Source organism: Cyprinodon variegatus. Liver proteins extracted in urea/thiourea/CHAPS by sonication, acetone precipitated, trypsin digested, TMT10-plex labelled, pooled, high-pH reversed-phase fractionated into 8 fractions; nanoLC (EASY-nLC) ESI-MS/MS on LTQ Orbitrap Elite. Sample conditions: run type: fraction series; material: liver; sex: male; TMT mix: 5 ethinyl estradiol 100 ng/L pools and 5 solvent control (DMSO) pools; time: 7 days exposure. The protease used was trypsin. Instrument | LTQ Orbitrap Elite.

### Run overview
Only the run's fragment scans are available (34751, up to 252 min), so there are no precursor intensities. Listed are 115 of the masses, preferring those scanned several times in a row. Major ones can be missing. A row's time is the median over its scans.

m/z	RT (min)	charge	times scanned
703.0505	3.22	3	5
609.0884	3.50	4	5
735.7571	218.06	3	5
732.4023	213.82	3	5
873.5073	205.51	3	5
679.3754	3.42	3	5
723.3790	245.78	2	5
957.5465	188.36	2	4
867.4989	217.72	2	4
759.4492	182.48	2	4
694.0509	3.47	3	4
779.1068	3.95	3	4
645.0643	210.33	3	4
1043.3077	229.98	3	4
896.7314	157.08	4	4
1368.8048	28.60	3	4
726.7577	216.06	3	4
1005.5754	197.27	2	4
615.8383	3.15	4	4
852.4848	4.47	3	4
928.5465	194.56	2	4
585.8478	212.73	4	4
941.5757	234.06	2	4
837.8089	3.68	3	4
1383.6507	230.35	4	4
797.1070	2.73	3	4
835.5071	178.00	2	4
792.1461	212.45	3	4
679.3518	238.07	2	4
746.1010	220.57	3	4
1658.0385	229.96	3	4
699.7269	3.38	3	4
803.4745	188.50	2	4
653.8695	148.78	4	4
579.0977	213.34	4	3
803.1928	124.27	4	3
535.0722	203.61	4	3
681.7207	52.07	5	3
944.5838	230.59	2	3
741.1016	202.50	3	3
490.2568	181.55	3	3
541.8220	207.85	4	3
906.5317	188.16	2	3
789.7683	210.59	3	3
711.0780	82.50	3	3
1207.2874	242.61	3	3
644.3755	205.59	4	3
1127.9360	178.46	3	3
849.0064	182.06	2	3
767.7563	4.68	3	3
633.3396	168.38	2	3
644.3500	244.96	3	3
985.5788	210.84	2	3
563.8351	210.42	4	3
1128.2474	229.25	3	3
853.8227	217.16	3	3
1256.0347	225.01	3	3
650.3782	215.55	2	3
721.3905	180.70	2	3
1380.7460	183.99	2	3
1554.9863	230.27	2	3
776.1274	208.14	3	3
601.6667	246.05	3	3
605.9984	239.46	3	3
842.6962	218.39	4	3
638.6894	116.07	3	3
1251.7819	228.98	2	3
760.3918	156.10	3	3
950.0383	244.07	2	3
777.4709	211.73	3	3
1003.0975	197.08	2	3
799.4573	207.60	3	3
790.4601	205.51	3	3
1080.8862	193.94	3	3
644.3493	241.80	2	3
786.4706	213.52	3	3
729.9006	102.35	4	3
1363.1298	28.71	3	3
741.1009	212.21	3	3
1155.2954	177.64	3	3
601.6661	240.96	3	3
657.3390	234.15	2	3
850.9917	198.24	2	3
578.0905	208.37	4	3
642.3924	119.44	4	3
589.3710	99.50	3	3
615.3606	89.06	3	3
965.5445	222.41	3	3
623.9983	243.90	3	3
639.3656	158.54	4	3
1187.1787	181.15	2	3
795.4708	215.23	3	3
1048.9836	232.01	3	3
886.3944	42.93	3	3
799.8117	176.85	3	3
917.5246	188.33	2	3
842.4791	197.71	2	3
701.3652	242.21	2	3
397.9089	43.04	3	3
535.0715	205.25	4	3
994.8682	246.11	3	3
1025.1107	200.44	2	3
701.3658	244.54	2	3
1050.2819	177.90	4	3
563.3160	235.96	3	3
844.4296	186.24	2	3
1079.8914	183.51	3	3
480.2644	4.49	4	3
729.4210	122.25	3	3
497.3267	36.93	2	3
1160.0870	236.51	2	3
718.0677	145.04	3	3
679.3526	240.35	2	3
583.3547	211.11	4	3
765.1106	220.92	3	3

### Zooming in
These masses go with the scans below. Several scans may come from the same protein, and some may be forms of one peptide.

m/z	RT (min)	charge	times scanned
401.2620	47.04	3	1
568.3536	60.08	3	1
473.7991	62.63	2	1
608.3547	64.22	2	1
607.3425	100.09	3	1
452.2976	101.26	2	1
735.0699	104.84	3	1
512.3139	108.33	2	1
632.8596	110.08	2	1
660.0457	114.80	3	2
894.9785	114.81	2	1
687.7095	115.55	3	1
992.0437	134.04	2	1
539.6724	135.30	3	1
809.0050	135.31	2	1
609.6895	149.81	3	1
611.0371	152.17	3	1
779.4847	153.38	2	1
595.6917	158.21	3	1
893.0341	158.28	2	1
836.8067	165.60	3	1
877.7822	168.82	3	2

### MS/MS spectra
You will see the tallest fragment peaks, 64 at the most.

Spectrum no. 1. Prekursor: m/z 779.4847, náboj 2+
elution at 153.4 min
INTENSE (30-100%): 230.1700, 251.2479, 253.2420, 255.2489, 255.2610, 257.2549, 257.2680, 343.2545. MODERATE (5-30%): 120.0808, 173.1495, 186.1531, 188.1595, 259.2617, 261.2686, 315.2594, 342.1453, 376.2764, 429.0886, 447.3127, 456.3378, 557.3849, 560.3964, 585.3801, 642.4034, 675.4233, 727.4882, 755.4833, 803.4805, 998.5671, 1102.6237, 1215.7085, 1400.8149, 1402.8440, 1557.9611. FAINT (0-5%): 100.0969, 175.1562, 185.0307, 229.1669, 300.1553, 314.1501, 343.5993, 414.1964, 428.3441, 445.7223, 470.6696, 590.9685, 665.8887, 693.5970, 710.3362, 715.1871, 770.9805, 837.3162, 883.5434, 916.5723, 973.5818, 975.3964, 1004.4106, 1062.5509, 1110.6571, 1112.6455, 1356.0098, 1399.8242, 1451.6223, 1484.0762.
Rank 1: (tmt)-LLEGLQDLAK(tmt)
Conf.: 99%
From: Tetratricopeptide repeat protein 38 (A0A3Q2D021)
Peak assignments: 230.1700 (whole tag); 300.1553 (int LEG); 315.2594 (a1); 343.2545 (b1); 376.2764 (y1); 414.1964 (int GLQD); 428.3441 (a2); 447.3127 (y2); 456.3378 (b2); 557.3849 (a3); 560.3964 (y3); 585.3801 (b3); 642.4034 (b4); 675.4233 (y4); 727.4882 (a5); 755.4833 (b5); 770.9805 (precursor-NH3^2+); 803.4805 (y5); 883.5434 (b6); 916.5723 (y6); 973.5818 (y7); 998.5671 (b7); 1102.6237 (y8); 1215.7085 (y9); 1557.9611 (precursor)

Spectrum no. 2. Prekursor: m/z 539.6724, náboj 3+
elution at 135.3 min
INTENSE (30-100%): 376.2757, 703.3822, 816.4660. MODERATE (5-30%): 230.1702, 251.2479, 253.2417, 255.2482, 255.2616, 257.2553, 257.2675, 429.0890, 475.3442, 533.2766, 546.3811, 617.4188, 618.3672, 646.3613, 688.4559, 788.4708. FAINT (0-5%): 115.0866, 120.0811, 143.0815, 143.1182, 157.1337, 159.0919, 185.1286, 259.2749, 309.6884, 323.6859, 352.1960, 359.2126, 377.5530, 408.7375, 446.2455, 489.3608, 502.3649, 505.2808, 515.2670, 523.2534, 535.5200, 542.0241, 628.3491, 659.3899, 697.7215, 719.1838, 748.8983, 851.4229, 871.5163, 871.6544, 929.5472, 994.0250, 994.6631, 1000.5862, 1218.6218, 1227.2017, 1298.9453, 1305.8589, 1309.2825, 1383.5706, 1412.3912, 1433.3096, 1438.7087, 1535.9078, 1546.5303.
Rank 1: (tmt)-ESSIGILAAAVK(tmt)
Conf.: 99%
From: Peptidase M20 domain containing 1, tandem duplicate 2 (A0A3Q2GB45)
Peak assignments: 115.0866 (int AA-CO); 143.0815 (int AA); 157.1337 (int LA-CO); 185.1286 (int LA); 230.1702 (whole tag); 359.2126 (b1); 376.2757 (y1); 446.2455 (b2); 475.3442 (y2); 505.2808 (a3); 515.2670 (b3-H2O); 533.2766 (b3); 546.3811 (y3); 617.4188 (y4); 618.3672 (a4); 628.3491 (b4-H2O); 646.3613 (b4); 688.4559 (y5); 703.3822 (b5); 788.4708 (a6); 816.4660 (b6); 929.5472 (b7); 1000.5862 (b8)

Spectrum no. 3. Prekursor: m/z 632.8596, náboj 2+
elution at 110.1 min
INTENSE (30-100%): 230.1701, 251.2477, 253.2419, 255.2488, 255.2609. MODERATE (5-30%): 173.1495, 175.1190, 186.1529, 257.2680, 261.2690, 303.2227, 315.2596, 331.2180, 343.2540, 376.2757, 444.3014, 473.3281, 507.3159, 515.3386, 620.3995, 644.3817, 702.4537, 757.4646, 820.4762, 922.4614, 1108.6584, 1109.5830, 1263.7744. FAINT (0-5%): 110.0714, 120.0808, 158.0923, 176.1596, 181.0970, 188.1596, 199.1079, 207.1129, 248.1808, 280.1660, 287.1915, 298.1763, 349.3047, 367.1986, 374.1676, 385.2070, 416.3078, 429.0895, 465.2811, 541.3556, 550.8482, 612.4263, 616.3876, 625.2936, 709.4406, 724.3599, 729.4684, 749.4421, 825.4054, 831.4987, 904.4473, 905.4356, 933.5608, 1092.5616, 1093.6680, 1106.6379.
Rank 1: (tmt)-IPTVSFSER
Conf.: 90%
From: Peptidase M20 domain containing 1, tandem duplicate 2 (A0A3Q2GB45)
Peak assignments: 120.0808 (F immonium); 158.0923 (y1-NH3); 175.1190 (y1); 230.1701 (whole tag); 315.2596 (a1); 343.2540 (b1); 374.1676 (y3-NH3); 541.3556 (b3); 625.2936 (y5); 709.4406 (b5-H2O); 724.3599 (y6); 825.4054 (y7); 904.4473 (y8-H2O); 905.4356 (y8-NH3); 922.4614 (y8)
Further peaks fit a co-eluting peptide: (tmt)-TIAEIMK(tmt) [z=2] - 376.2757 (y1); 444.3014 (b2); 507.3159 (y2); 515.3386 (b3); 620.3995 (y3); 644.3817 (b4); 749.4421 (y4); 757.4646 (b5); 820.4762 (y5); 933.5608 (y6)

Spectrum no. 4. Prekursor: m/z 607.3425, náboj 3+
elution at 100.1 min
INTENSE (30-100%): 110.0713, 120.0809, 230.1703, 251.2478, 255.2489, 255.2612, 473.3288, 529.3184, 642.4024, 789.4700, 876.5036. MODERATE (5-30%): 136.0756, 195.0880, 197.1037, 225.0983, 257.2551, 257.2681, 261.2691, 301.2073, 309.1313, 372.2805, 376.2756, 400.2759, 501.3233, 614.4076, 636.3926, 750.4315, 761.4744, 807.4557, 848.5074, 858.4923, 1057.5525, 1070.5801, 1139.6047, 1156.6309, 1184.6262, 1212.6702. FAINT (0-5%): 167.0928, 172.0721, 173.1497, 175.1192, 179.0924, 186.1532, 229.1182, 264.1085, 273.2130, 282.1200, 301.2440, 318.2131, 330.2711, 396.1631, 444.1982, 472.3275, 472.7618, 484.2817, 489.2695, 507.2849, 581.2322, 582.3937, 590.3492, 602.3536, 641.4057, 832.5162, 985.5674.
Rank 1: (tmt)-AVELFSHGNYPK(tmt)
Conf.: 99%
From: Tetratricopeptide repeat protein 38 (A0A3Q2D021)
Peak assignments: 110.0713 (H immonium); 120.0809 (F immonium); 136.0756 (Y immonium); 167.0928 (int HG-CO); 172.0721 (int GN); 195.0880 (int HG); 197.1037 (int SH-CO); 225.0983 (int SH); 229.1182 (int VE); 230.1703 (whole tag); 264.1085 (int SHG-H2O); 273.2130 (a1); 282.1200 (int SHG); 301.2073 (b1); 309.1313 (int HGN); 372.2805 (a2); 376.2756 (y1); 396.1631 (int SHGN); 400.2759 (b2); 472.7618 (y6^2+); 473.3288 (y2); 489.2695 (int VELF); 501.3233 (a3); 507.2849 (b7^2+); 529.3184 (b3); 614.4076 (a4); 636.3926 (y3); 642.4024 (b4); 750.4315 (y4); 761.4744 (a5); 789.4700 (b5); 807.4557 (y5); 848.5074 (a6); 858.4923 (b6-H2O); 876.5036 (b6); 1070.5801 (b8); 1156.6309 (a9); 1184.6262 (b9)

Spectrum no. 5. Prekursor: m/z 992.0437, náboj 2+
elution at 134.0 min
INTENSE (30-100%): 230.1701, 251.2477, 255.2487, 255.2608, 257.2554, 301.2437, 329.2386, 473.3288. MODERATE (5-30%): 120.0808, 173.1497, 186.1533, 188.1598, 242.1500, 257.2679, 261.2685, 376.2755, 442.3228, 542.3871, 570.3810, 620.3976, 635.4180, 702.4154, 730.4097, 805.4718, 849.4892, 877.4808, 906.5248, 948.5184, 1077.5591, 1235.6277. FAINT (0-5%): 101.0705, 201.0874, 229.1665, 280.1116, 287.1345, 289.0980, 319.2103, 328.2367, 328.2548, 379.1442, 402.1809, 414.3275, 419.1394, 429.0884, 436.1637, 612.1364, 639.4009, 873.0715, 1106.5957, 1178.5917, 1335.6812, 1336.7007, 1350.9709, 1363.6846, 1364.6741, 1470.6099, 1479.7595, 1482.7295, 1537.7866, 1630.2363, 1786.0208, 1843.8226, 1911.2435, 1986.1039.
Rank 1: (tmt)-VIQC(cam)FAETGQFPK(tmt)
Conf.: 99%
From: Clathrin heavy chain (A0A3Q2D728)
Peak assignments: 101.0705 (Q immonium); 120.0808 (F immonium); 230.1701 (whole tag); 287.1345 (int TGQ); 301.2437 (a1); 329.2386 (b1); 376.2755 (y1); 379.1442 (int C(cam)FA); 402.1809 (int IQC(cam)); 414.3275 (a2); 436.1637 (int QC(cam)F); 442.3228 (b2); 473.3288 (y2); 542.3871 (a3); 570.3810 (b3); 620.3976 (y3); 702.4154 (a4); 730.4097 (b4); 805.4718 (y5); 849.4892 (a5); 877.4808 (b5); 906.5248 (y6); 948.5184 (b6); 1077.5591 (b7); 1106.5957 (y8); 1235.6277 (b9); 1363.6846 (b10)

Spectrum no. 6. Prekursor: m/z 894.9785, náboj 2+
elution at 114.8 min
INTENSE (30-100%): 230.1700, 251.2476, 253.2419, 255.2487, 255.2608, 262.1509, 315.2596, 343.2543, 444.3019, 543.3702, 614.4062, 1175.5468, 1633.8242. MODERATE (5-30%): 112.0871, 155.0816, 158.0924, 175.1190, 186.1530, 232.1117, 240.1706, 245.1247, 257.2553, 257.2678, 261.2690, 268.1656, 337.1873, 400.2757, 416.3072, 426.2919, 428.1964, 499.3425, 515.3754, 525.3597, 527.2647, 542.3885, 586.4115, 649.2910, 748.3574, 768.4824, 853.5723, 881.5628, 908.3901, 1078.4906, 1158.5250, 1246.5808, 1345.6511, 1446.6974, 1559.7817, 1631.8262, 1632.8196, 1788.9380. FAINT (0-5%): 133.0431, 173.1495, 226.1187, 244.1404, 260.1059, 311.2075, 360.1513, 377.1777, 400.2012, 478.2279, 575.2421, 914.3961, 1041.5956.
Rank 1: (tmt)-LTVAPGIC(cam)VGNTDSR
Conf.: 99%
From: Peptidase M20 domain containing 1, tandem duplicate 2 (A0A3Q2GB45)
Peak assignments: 112.0871 (R-NH3 immonium); 133.0431 (C(cam) immonium); 155.0816 (int PG); 158.0924 (y1-NH3); 175.1190 (y1); 226.1187 (int APG); 230.1700 (whole tag); 232.1117 (int C(cam)V-CO); 244.1404 (y2-H2O); 245.1247 (y2-NH3); 260.1059 (int C(cam)V); 262.1509 (y2); 268.1656 (int VAP); 315.2596 (a1); 343.2543 (b1); 360.1513 (y3-NH3); 377.1777 (y3); 416.3072 (a2); 426.2919 (b2-H2O); 428.1964 (int PGIC(cam)); 444.3019 (b2); 478.2279 (y4); 515.3754 (a3); 525.3597 (b3-H2O); 527.2647 (int PGIC(cam)V); 543.3702 (b3); 575.2421 (y5-NH3); 586.4115 (a4); 614.4062 (b4); 649.2910 (y6); 748.3574 (y7); 768.4824 (b6); 853.5723 (a7); 881.5628 (b7); 908.3901 (y8); 1041.5956 (b8); 1078.4906 (y10); 1158.5250 (y11-NH3); 1175.5468 (y11); 1246.5808 (y12); 1345.6511 (y13); 1446.6974 (y14); 1788.9380 (precursor)

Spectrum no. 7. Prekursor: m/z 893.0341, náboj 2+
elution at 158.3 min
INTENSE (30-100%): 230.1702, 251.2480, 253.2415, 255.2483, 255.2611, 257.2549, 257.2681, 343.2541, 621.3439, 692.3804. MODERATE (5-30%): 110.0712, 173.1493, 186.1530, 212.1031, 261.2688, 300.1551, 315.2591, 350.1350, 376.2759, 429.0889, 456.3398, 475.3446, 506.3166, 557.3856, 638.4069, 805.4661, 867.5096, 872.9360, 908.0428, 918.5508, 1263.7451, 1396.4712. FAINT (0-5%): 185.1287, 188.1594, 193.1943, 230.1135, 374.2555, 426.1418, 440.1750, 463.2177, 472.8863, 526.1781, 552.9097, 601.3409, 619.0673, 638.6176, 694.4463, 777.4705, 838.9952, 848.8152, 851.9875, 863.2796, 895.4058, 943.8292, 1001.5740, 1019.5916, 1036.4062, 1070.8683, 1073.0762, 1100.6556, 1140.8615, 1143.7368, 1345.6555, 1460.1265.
Rank 1: (tmt)-LYDAILTQYVK(tmt)
Conf.: 99%
From: Tetratricopeptide repeat protein 38 (A0A3Q2D021)
Peak assignments: 230.1702 (whole tag); 300.1551 (int DAI); 315.2591 (a1); 343.2541 (b1); 350.1350 (int YDA); 376.2759 (y1); 463.2177 (int YDAI); 475.3446 (y2); 506.3166 (b2); 621.3439 (b3); 638.4069 (y3); 692.3804 (b4); 777.4705 (a5); 805.4661 (b5); 867.5096 (y5); 918.5508 (b6); 1019.5916 (b7)

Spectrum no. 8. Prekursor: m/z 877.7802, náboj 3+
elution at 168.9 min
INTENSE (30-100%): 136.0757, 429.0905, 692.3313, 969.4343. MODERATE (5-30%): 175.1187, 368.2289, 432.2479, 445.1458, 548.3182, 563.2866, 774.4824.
Rank 1: (tmt)-AMMEYNQGNYGQAVALLYPLR
Conf.: 90%
From: Tetratricopeptide repeat protein 38 (A0A3Q2D021)
Peak assignments: 136.0757 (Y immonium); 175.1187 (y1); 368.2289 (y3-NH3); 432.2479 (b2); 548.3182 (y4); 563.2866 (b3); 692.3313 (b4); 774.4824 (y6); 969.4343 (b6)

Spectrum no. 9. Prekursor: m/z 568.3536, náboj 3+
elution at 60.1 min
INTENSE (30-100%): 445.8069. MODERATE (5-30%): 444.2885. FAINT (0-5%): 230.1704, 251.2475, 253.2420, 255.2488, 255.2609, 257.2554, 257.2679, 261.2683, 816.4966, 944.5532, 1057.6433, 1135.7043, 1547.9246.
Rank 1: (tmt)-K(tmt)NDQLAAGAK(tmt)
Conf.: 75%
From: Pre-mRNA-splicing factor SPF27 (A0A3Q2C8G8), if the peptide is right
Peak assignments: 230.1704 (whole tag); 816.4966 (b3); 944.5532 (b4); 1057.6433 (b5)

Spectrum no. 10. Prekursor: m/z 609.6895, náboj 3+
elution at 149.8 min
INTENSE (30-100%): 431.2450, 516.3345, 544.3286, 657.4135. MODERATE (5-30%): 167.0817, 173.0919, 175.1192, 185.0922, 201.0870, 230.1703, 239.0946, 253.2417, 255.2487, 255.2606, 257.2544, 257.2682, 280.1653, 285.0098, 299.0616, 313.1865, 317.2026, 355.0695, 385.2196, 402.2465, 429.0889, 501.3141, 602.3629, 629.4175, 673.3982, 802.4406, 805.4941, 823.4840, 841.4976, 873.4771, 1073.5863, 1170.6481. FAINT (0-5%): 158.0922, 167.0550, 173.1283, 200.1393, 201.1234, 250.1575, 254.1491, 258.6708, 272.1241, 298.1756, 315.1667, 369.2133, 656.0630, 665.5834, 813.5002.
Rank 1: (tmt)-SNIIPSLAEATVNLR
Conf.: 99%
From: Peptidase M20 domain containing 1, tandem duplicate 2 (A0A3Q2GB45)
Peak assignments: 158.0922 (y1-NH3); 167.0817 (int PS-H2O); 173.0919 (int AT); 173.1283 (int SL-CO); 175.1192 (y1); 185.0922 (int PS); 201.0870 (int AE); 201.1234 (int SL); 230.1703 (whole tag); 272.1241 (int AEA); 280.1653 (int IPS-H2O); 298.1756 (int IPS); 315.1667 (int TVN); 317.2026 (b1); 369.2133 (int PSLA); 385.2196 (y3-NH3); 402.2465 (y3); 431.2450 (b2); 501.3141 (y4); 516.3345 (a3); 544.3286 (b3); 602.3629 (y5); 629.4175 (a4); 657.4135 (b4); 673.3982 (y6); 802.4406 (y7); 813.5002 (a6); 823.4840 (b6-H2O); 841.4976 (b6); 873.4771 (y8); 1073.5863 (y10); 1170.6481 (y11)

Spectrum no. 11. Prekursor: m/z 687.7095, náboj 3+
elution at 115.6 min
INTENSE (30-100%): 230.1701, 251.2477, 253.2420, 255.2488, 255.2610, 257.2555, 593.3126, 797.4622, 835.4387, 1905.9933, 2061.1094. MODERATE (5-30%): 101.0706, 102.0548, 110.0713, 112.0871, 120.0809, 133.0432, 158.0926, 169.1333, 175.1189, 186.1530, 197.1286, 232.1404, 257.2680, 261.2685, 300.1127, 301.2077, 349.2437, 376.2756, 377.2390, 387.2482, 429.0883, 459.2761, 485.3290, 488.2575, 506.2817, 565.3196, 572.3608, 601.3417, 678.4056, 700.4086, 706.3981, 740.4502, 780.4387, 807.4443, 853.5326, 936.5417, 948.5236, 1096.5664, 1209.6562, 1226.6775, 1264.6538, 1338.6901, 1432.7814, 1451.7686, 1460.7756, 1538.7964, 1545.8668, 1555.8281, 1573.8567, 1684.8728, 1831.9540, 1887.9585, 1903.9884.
Rank 1: (tmt)-FESLELC(cam)RPVLQQGR
Conf.: 99%
From: Clathrin heavy chain (A0A3Q2D728)
Peak assignments: 101.0706 (Q immonium); 102.0548 (E immonium); 112.0871 (R-NH3 immonium); 120.0809 (F immonium); 133.0432 (C(cam) immonium); 158.0926 (y1-NH3); 175.1189 (y1); 230.1701 (whole tag); 232.1404 (y2); 349.2437 (a1); 377.2390 (b1); 488.2575 (y4); 506.2817 (b2); 565.3196 (a3); 593.3126 (b3); 601.3417 (y5); 678.4056 (a4); 700.4086 (y6); 706.3981 (b4); 780.4387 (y7-NH3); 797.4622 (y7); 807.4443 (a5); 835.4387 (b5); 936.5417 (y8-NH3); 948.5236 (b6); 1096.5664 (y9-NH3); 1209.6562 (y10-NH3); 1226.6775 (y10); 1264.6538 (b8); 1338.6901 (y11-NH3); 1432.7814 (a10); 1451.7686 (y12-NH3); 1460.7756 (b10); 1538.7964 (y13-NH3); 1545.8668 (a11); 1555.8281 (y13); 1573.8567 (b11); 1684.8728 (y14); 2061.1094 (precursor)

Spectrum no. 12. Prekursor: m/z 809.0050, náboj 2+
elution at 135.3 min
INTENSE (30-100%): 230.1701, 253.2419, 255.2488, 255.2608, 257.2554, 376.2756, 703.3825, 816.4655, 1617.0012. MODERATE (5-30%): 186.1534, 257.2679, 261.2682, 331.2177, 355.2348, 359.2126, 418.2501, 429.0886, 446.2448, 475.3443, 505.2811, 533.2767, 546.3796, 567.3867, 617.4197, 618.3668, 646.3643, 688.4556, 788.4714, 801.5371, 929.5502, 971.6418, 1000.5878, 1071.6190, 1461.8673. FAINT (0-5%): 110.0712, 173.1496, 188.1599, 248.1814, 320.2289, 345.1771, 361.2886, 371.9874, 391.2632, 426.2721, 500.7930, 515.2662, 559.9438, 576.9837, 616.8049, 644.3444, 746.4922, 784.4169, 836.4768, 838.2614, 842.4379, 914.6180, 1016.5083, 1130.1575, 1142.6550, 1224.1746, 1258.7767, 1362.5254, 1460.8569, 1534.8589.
Same neutral mass as scan 2, in a different charge state and at about the same time. Recurring here: scan 2's b6, b7, b8, y1, y2, y3, y4 and y5.
Rank 1: (tmt)-ESSIGILAAAVK(tmt)
Conf.: 99%
From: Peptidase M20 domain containing 1, tandem duplicate 2 (A0A3Q2GB45)
Peak assignments: 230.1701 (whole tag); 331.2177 (a1); 345.1771 (int SSIG); 355.2348 (int GILA); 359.2126 (b1); 376.2756 (y1); 418.2501 (a2); 446.2448 (b2); 475.3443 (y2); 505.2811 (a3); 515.2662 (b3-H2O); 533.2767 (b3); 546.3796 (y3); 617.4197 (y4); 618.3668 (a4); 646.3643 (b4); 688.4556 (y5); 703.3825 (b5); 788.4714 (a6); 801.5371 (y6); 816.4655 (b6); 914.6180 (y7); 929.5502 (b7); 971.6418 (y8); 1000.5878 (b8); 1071.6190 (b9); 1142.6550 (b10); 1617.0012 (precursor)

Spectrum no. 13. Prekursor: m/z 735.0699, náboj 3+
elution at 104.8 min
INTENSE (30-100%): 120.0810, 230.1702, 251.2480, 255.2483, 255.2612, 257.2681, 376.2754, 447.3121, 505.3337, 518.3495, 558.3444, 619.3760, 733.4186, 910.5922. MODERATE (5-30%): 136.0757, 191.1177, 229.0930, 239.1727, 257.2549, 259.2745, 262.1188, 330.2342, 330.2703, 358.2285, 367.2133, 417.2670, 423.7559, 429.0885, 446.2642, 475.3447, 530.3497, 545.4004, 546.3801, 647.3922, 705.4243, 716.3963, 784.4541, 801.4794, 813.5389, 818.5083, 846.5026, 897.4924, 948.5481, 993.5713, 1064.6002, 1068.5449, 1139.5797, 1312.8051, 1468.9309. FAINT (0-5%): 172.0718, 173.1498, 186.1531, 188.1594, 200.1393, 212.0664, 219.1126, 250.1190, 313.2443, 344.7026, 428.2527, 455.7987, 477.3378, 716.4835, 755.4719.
Rank 1: K(tmt)FNNLFAAGNYSEAAK(tmt)
Conf.: 98%
From: Clathrin heavy chain (A0A3Q2D728)
Peak assignments: 120.0810 (F immonium); 136.0757 (Y immonium); 230.1702 (whole tag); 330.2703 (a1); 367.2133 (b4^2+); 376.2754 (y1); 423.7559 (b5^2+); 447.3121 (y2); 477.3378 (a2); 505.3337 (b2); 518.3495 (y3); 619.3760 (b3); 647.3922 (y4); 705.4243 (a4); 716.3963 (b4-NH3); 733.4186 (b4); 818.5083 (a5); 846.5026 (b5); 897.4924 (y6); 993.5713 (b6); 1064.6002 (b7); 1068.5449 (y8); 1139.5797 (y9)

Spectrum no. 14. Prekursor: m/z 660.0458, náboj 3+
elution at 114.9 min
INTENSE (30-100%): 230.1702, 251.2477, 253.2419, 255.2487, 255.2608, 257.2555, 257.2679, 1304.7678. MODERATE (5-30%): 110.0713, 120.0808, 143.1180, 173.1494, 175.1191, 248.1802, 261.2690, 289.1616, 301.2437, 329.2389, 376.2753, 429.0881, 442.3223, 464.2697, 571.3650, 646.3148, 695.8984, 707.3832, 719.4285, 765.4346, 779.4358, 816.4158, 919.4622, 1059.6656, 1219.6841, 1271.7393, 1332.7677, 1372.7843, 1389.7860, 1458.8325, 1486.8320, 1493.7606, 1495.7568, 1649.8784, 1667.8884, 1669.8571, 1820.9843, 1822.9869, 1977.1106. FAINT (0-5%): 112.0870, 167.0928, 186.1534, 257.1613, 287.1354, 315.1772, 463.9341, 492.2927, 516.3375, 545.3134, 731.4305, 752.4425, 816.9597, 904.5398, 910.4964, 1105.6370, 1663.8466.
Rank 1: (tmt)-VLEMK(tmt)PDTNAFVR
Conf.: 99%
From: Peptidase M20 domain containing 1, tandem duplicate 2 (A0A3Q2GB45)
Peak assignments: 112.0870 (R-NH3 immonium); 120.0808 (F immonium); 175.1191 (y1); 230.1702 (whole tag); 257.1613 (y2-NH3); 287.1354 (int TNA); 301.2437 (a1); 329.2389 (b1); 442.3223 (b2); 492.2927 (y4); 571.3650 (b3); 707.3832 (y6); 731.4305 (int LEMK(tmt)); 779.4358 (b10^2+); 919.4622 (y8); 1059.6656 (b5); 1271.7393 (b7); 1372.7843 (b8); 1458.8325 (a9); 1486.8320 (b9); 1649.8784 (y12)

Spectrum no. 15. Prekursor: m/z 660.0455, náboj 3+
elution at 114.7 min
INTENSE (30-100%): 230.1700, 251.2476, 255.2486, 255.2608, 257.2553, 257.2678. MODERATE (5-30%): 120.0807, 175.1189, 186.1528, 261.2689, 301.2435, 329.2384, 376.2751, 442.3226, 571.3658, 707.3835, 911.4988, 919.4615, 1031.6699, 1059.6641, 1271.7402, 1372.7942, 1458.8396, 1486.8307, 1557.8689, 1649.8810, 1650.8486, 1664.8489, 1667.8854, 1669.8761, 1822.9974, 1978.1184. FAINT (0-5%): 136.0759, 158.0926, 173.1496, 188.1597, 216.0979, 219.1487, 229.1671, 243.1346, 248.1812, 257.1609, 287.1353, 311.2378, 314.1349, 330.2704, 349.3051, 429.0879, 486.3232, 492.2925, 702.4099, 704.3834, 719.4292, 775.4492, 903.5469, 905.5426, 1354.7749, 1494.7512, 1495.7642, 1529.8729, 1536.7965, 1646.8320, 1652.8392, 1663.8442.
The same precursor as scan 14 and at about the same time. The peaks in common include scan 14's b7, b8, b9, y1, y4, y6, y8 and y12.
Rank 1: (tmt)-VLEMK(tmt)PDTNAFVR
Conf.: 99%
From: Peptidase M20 domain containing 1, tandem duplicate 2 (A0A3Q2GB45)
Peak assignments: 120.0807 (F immonium); 158.0926 (y1-NH3); 175.1189 (y1); 230.1700 (whole tag); 257.1609 (y2-NH3); 287.1353 (int TNA); 301.2435 (a1); 314.1349 (int PDT); 329.2384 (b1); 442.3226 (b2); 492.2925 (y4); 571.3658 (b3); 702.4099 (b4); 704.3834 (y10^2+); 707.3835 (y6); 919.4615 (y8); 1031.6699 (a5); 1059.6641 (b5); 1271.7402 (b7); 1354.7749 (b8-H2O); 1372.7942 (b8); 1458.8396 (a9); 1486.8307 (b9); 1529.8729 (a10); 1536.7965 (y11); 1557.8689 (b10); 1649.8810 (y12); 1978.1184 (precursor)

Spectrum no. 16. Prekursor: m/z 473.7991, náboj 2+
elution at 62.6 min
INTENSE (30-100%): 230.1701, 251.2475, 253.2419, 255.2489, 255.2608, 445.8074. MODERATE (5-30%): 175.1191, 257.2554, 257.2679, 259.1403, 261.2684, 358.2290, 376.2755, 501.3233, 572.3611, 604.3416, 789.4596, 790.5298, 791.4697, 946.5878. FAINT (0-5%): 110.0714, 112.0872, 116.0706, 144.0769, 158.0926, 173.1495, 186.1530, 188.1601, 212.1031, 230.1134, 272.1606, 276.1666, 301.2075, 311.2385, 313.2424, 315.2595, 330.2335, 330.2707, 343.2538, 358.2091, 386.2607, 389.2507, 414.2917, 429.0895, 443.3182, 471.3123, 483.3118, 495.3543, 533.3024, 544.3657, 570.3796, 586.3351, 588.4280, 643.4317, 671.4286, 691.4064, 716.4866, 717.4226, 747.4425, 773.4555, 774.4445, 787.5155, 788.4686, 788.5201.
Rank 1: (tmt)-LASAVTR
Conf.: 90%
From: Tetratricopeptide repeat protein 38 (A0A3Q2D021)
Peak assignments: 112.0872 (R-NH3 immonium); 158.0926 (y1-NH3); 175.1191 (y1); 230.1701 (whole tag); 259.1403 (y2-NH3); 276.1666 (y2); 315.2595 (a1); 343.2538 (b1); 358.2091 (y3-NH3); 414.2917 (b2); 483.3118 (b3-H2O); 501.3233 (b3); 533.3024 (y5); 544.3657 (a4); 572.3611 (b4); 586.3351 (y6-H2O); 604.3416 (y6); 643.4317 (a5); 671.4286 (b5); 946.5878 (precursor)

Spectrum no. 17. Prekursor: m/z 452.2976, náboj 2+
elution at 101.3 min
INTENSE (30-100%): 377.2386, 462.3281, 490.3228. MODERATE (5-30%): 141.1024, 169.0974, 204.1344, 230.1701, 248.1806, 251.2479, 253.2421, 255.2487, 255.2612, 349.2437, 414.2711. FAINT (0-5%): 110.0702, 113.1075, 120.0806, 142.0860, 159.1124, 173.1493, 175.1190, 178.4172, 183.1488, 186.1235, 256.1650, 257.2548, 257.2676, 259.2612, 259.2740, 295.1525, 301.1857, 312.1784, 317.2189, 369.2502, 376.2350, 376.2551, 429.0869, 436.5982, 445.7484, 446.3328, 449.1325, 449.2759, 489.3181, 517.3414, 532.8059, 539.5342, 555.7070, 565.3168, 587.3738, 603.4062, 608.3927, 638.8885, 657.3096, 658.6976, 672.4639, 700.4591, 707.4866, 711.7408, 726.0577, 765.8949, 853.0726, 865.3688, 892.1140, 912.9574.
Rank 1: unknown

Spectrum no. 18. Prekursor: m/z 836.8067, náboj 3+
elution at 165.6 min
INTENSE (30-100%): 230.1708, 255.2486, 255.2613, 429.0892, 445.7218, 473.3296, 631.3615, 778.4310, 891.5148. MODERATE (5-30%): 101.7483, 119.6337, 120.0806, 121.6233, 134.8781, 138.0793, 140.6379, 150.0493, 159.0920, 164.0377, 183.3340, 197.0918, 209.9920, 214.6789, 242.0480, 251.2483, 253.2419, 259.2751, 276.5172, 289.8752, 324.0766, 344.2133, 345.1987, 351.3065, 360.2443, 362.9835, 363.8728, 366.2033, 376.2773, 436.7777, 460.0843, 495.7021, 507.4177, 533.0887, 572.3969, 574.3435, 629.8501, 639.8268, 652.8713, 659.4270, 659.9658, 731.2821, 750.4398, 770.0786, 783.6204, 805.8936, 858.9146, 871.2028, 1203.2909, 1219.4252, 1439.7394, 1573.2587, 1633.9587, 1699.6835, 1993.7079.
Rank 1: (tmt)-GSLSGFISEDTVSVAGLSVPK(tmt)
Conf.: 90%
From: Cathepsin D-like (A0A3Q2FFH7)
Peak assignments: 120.0806 (F immonium); 230.1708 (whole tag); 376.2773 (y1); 473.3296 (y2); 572.3969 (y3); 574.3435 (b4); 631.3615 (b5); 659.4270 (y4); 750.4398 (a6); 778.4310 (b6); 891.5148 (b7)

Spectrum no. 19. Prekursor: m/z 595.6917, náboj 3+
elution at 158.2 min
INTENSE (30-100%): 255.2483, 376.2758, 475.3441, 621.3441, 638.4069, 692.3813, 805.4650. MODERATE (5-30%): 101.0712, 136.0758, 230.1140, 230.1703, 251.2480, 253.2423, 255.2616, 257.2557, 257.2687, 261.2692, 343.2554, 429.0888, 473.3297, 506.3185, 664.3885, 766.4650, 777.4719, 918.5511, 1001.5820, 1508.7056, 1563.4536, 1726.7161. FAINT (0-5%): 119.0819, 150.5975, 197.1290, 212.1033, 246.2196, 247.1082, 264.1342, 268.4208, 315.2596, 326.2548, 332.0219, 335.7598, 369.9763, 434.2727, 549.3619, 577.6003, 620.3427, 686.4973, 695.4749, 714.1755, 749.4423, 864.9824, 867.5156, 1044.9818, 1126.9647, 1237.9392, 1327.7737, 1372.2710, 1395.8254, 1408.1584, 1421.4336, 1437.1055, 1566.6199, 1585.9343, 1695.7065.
The same neutral mass as scan 7, in a different charge state and at about the same time. Recurring here: that scan's b3, b4, b5, b6, y1, y2, y3 and y5.
Rank 1: (tmt)-LYDAILTQYVK(tmt)
Conf.: 99%
From: Tetratricopeptide repeat protein 38 (A0A3Q2D021)
Peak assignments: 101.0712 (Q immonium); 136.0758 (Y immonium); 212.1033 (int TQ-H2O); 230.1140 (int TQ); 230.1703 (whole tag); 315.2596 (a1); 343.2554 (b1); 376.2758 (y1); 475.3441 (y2); 506.3185 (b2); 621.3441 (b3); 638.4069 (y3); 664.3885 (a4); 692.3813 (b4); 749.4423 (y4-NH3); 766.4650 (y4); 777.4719 (a5); 805.4650 (b5); 867.5156 (y5); 918.5511 (b6); 1001.5820 (b7-H2O)

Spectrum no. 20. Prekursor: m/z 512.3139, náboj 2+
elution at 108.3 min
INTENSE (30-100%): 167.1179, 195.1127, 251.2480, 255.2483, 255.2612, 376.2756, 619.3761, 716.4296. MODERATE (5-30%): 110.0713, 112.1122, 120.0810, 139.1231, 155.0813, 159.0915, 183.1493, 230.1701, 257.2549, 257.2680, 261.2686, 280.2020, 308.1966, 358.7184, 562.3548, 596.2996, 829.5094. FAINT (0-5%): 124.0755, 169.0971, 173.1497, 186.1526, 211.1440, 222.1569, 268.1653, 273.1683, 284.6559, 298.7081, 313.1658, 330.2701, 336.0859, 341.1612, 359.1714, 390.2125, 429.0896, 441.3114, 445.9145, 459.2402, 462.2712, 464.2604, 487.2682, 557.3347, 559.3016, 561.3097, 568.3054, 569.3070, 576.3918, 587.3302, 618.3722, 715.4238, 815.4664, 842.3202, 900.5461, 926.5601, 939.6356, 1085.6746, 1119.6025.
Rank 1: unassigned

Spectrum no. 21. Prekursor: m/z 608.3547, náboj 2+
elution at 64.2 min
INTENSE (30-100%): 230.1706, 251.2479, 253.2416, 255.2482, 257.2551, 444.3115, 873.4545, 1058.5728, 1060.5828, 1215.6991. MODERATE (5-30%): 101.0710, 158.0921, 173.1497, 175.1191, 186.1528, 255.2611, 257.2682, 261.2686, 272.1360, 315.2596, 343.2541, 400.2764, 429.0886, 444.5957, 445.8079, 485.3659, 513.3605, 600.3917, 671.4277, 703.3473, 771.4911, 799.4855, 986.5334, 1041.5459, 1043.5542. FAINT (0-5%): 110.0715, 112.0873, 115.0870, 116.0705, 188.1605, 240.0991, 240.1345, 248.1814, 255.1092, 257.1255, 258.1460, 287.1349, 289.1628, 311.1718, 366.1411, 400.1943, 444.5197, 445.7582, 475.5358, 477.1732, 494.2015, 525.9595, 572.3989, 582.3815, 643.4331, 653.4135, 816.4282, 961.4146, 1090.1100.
Rank 1: (tmt)-IGISAQQNR
Conf.: 99%
From: Clathrin heavy chain (A0A3Q2D728)
Peak assignments: 101.0710 (Q immonium); 112.0873 (R-NH3 immonium); 158.0921 (y1-NH3); 175.1191 (y1); 230.1706 (whole tag); 240.1345 (int GIS-H2O); 258.1460 (int GIS); 272.1360 (y2-NH3); 287.1349 (int SAQ); 289.1628 (y2); 315.2596 (a1); 343.2541 (b1); 400.1943 (y3-NH3); 400.2764 (b2); 485.3659 (a3); 513.3605 (b3); 572.3989 (a4); 582.3815 (b4-H2O); 600.3917 (b4); 643.4331 (a5); 653.4135 (b5-H2O); 671.4277 (b5); 703.3473 (y6); 771.4911 (a6); 799.4855 (b6); 816.4282 (y7); 873.4545 (y8); 1215.6991 (precursor)

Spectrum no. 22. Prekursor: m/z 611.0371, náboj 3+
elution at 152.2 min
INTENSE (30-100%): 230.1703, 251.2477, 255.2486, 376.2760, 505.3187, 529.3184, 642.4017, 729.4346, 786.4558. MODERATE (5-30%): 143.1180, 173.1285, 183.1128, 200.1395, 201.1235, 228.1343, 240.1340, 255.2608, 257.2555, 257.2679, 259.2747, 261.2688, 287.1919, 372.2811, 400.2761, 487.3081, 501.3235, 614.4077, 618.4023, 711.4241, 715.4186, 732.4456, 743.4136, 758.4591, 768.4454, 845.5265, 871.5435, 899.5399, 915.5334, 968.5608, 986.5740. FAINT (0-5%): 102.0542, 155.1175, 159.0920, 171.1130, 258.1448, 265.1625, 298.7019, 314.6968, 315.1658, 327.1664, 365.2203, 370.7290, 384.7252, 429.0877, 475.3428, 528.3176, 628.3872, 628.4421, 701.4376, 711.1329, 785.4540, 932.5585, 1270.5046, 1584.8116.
Rank 1: (tmt)-GIEISGISLNLEK(tmt)
Conf.: 99%
From: Dihydrolipoyl dehydrogenase (A0A3Q2GGT5)
Peak assignments: 102.0542 (E immonium); 143.1180 (int GI-CO); 171.1130 (int GI); 173.1285 (int IS-CO); 183.1128 (int IS-H2O); 200.1395 (int LN-CO); 201.1235 (int IS); 228.1343 (int LN); 230.1703 (whole tag); 240.1340 (int ISG-H2O); 258.1448 (int ISG); 287.1919 (b1); 315.1658 (int SLN); 372.2811 (a2); 376.2760 (y1); 400.2761 (b2); 487.3081 (y2-H2O); 501.3235 (a3); 505.3187 (y2); 529.3184 (b3); 614.4077 (a4); 618.4023 (y3); 642.4017 (b4); 701.4376 (a5); 711.4241 (b5-H2O); 715.4186 (y4-NH3); 729.4346 (b5); 732.4456 (y4); 758.4591 (a6); 768.4454 (b6-H2O); 786.4558 (b6); 845.5265 (y5); 871.5435 (a7); 899.5399 (b7); 915.5334 (y6-NH3); 932.5585 (y6); 968.5608 (b8-H2O); 986.5740 (b8)

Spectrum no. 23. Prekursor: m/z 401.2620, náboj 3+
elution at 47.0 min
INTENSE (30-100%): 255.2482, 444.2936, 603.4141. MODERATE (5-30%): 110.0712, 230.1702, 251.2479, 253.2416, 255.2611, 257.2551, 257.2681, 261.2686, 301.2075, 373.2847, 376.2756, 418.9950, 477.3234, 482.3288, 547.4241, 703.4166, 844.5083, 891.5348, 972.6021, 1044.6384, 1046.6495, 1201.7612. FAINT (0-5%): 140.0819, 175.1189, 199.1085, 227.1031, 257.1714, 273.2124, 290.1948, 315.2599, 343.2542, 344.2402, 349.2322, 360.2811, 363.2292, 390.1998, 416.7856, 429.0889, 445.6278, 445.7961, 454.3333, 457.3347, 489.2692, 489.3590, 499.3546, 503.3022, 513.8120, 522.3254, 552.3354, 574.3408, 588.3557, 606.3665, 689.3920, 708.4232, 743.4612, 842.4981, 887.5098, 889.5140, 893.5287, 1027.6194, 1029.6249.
Rank 1: no confident match

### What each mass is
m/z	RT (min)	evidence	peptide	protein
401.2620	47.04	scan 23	unassigned	-
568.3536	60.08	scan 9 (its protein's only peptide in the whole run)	(tmt)-K(tmt)NDQLAAGAK(tmt) (uncertain)	Pre-mRNA-splicing factor SPF27 (A0A3Q2C8G8), if the peptide is right (rests on one peptide)
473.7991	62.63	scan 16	(tmt)-LASAVTR	Tetratricopeptide repeat protein 38 (A0A3Q2D021)
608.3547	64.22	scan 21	(tmt)-IGISAQQNR	Clathrin heavy chain (A0A3Q2D728)
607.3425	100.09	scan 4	(tmt)-AVELFSHGNYPK(tmt)	Tetratricopeptide repeat protein 38 (A0A3Q2D021)
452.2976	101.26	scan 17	unassigned	-
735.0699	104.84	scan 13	K(tmt)FNNLFAAGNYSEAAK(tmt)	Clathrin heavy chain (A0A3Q2D728)
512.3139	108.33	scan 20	unassigned	-
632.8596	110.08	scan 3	(tmt)-IPTVSFSER	Peptidase M20 domain containing 1, tandem duplicate 2 (A0A3Q2GB45)
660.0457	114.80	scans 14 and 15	(tmt)-VLEMK(tmt)PDTNAFVR	Peptidase M20 domain containing 1, tandem duplicate 2 (A0A3Q2GB45)
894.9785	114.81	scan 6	(tmt)-LTVAPGIC(cam)VGNTDSR	Peptidase M20 domain containing 1, tandem duplicate 2 (A0A3Q2GB45)
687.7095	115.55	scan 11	(tmt)-FESLELC(cam)RPVLQQGR	Clathrin heavy chain (A0A3Q2D728)
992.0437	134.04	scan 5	(tmt)-VIQC(cam)FAETGQFPK(tmt)	Clathrin heavy chain (A0A3Q2D728)
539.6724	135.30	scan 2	(tmt)-ESSIGILAAAVK(tmt)	Peptidase M20 domain containing 1, tandem duplicate 2 (A0A3Q2GB45)
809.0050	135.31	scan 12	(tmt)-ESSIGILAAAVK(tmt)	Peptidase M20 domain containing 1, tandem duplicate 2 (A0A3Q2GB45)
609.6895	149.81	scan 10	(tmt)-SNIIPSLAEATVNLR	Peptidase M20 domain containing 1, tandem duplicate 2 (A0A3Q2GB45)
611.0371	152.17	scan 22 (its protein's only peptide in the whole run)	(tmt)-GIEISGISLNLEK(tmt)	Dihydrolipoyl dehydrogenase (A0A3Q2GGT5) (rests on one peptide)
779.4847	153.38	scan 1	(tmt)-LLEGLQDLAK(tmt)	Tetratricopeptide repeat protein 38 (A0A3Q2D021)
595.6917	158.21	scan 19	(tmt)-LYDAILTQYVK(tmt)	Tetratricopeptide repeat protein 38 (A0A3Q2D021)
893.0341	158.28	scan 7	(tmt)-LYDAILTQYVK(tmt)	Tetratricopeptide repeat protein 38 (A0A3Q2D021)
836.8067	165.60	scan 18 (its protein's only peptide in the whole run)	(tmt)-GSLSGFISEDTVSVAGLSVPK(tmt)	Cathepsin D-like (A0A3Q2FFH7) (rests on one peptide)
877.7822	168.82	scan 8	(tmt)-AMMEYNQGNYGQAVALLYPLR	Tetratricopeptide repeat protein 38 (A0A3Q2D021)

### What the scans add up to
- Scans 1, 4, 7, 8, 16 and 19: 5 peptides of Tetratricopeptide repeat protein 38 (A0A3Q2D021). These scans cover residues 32-42, 91-97, 117-128, 354-363 and 384-404 of its 469 residues.
- Scans 2, 3, 6, 10, 12, 14 and 15: 5 peptides of Peptidase M20 domain containing 1, tandem duplicate 2 (A0A3Q2GB45). These scans cover residues 76-84, 309-320, 368-380, 394-408 and 468-482 of its 548 residues.
- Scans 5, 11, 13 and 21: 4 peptides of Clathrin heavy chain (A0A3Q2D728). These scans cover residues 169-177, 368-383, 431-445 and 489-501 of its 1679 residues.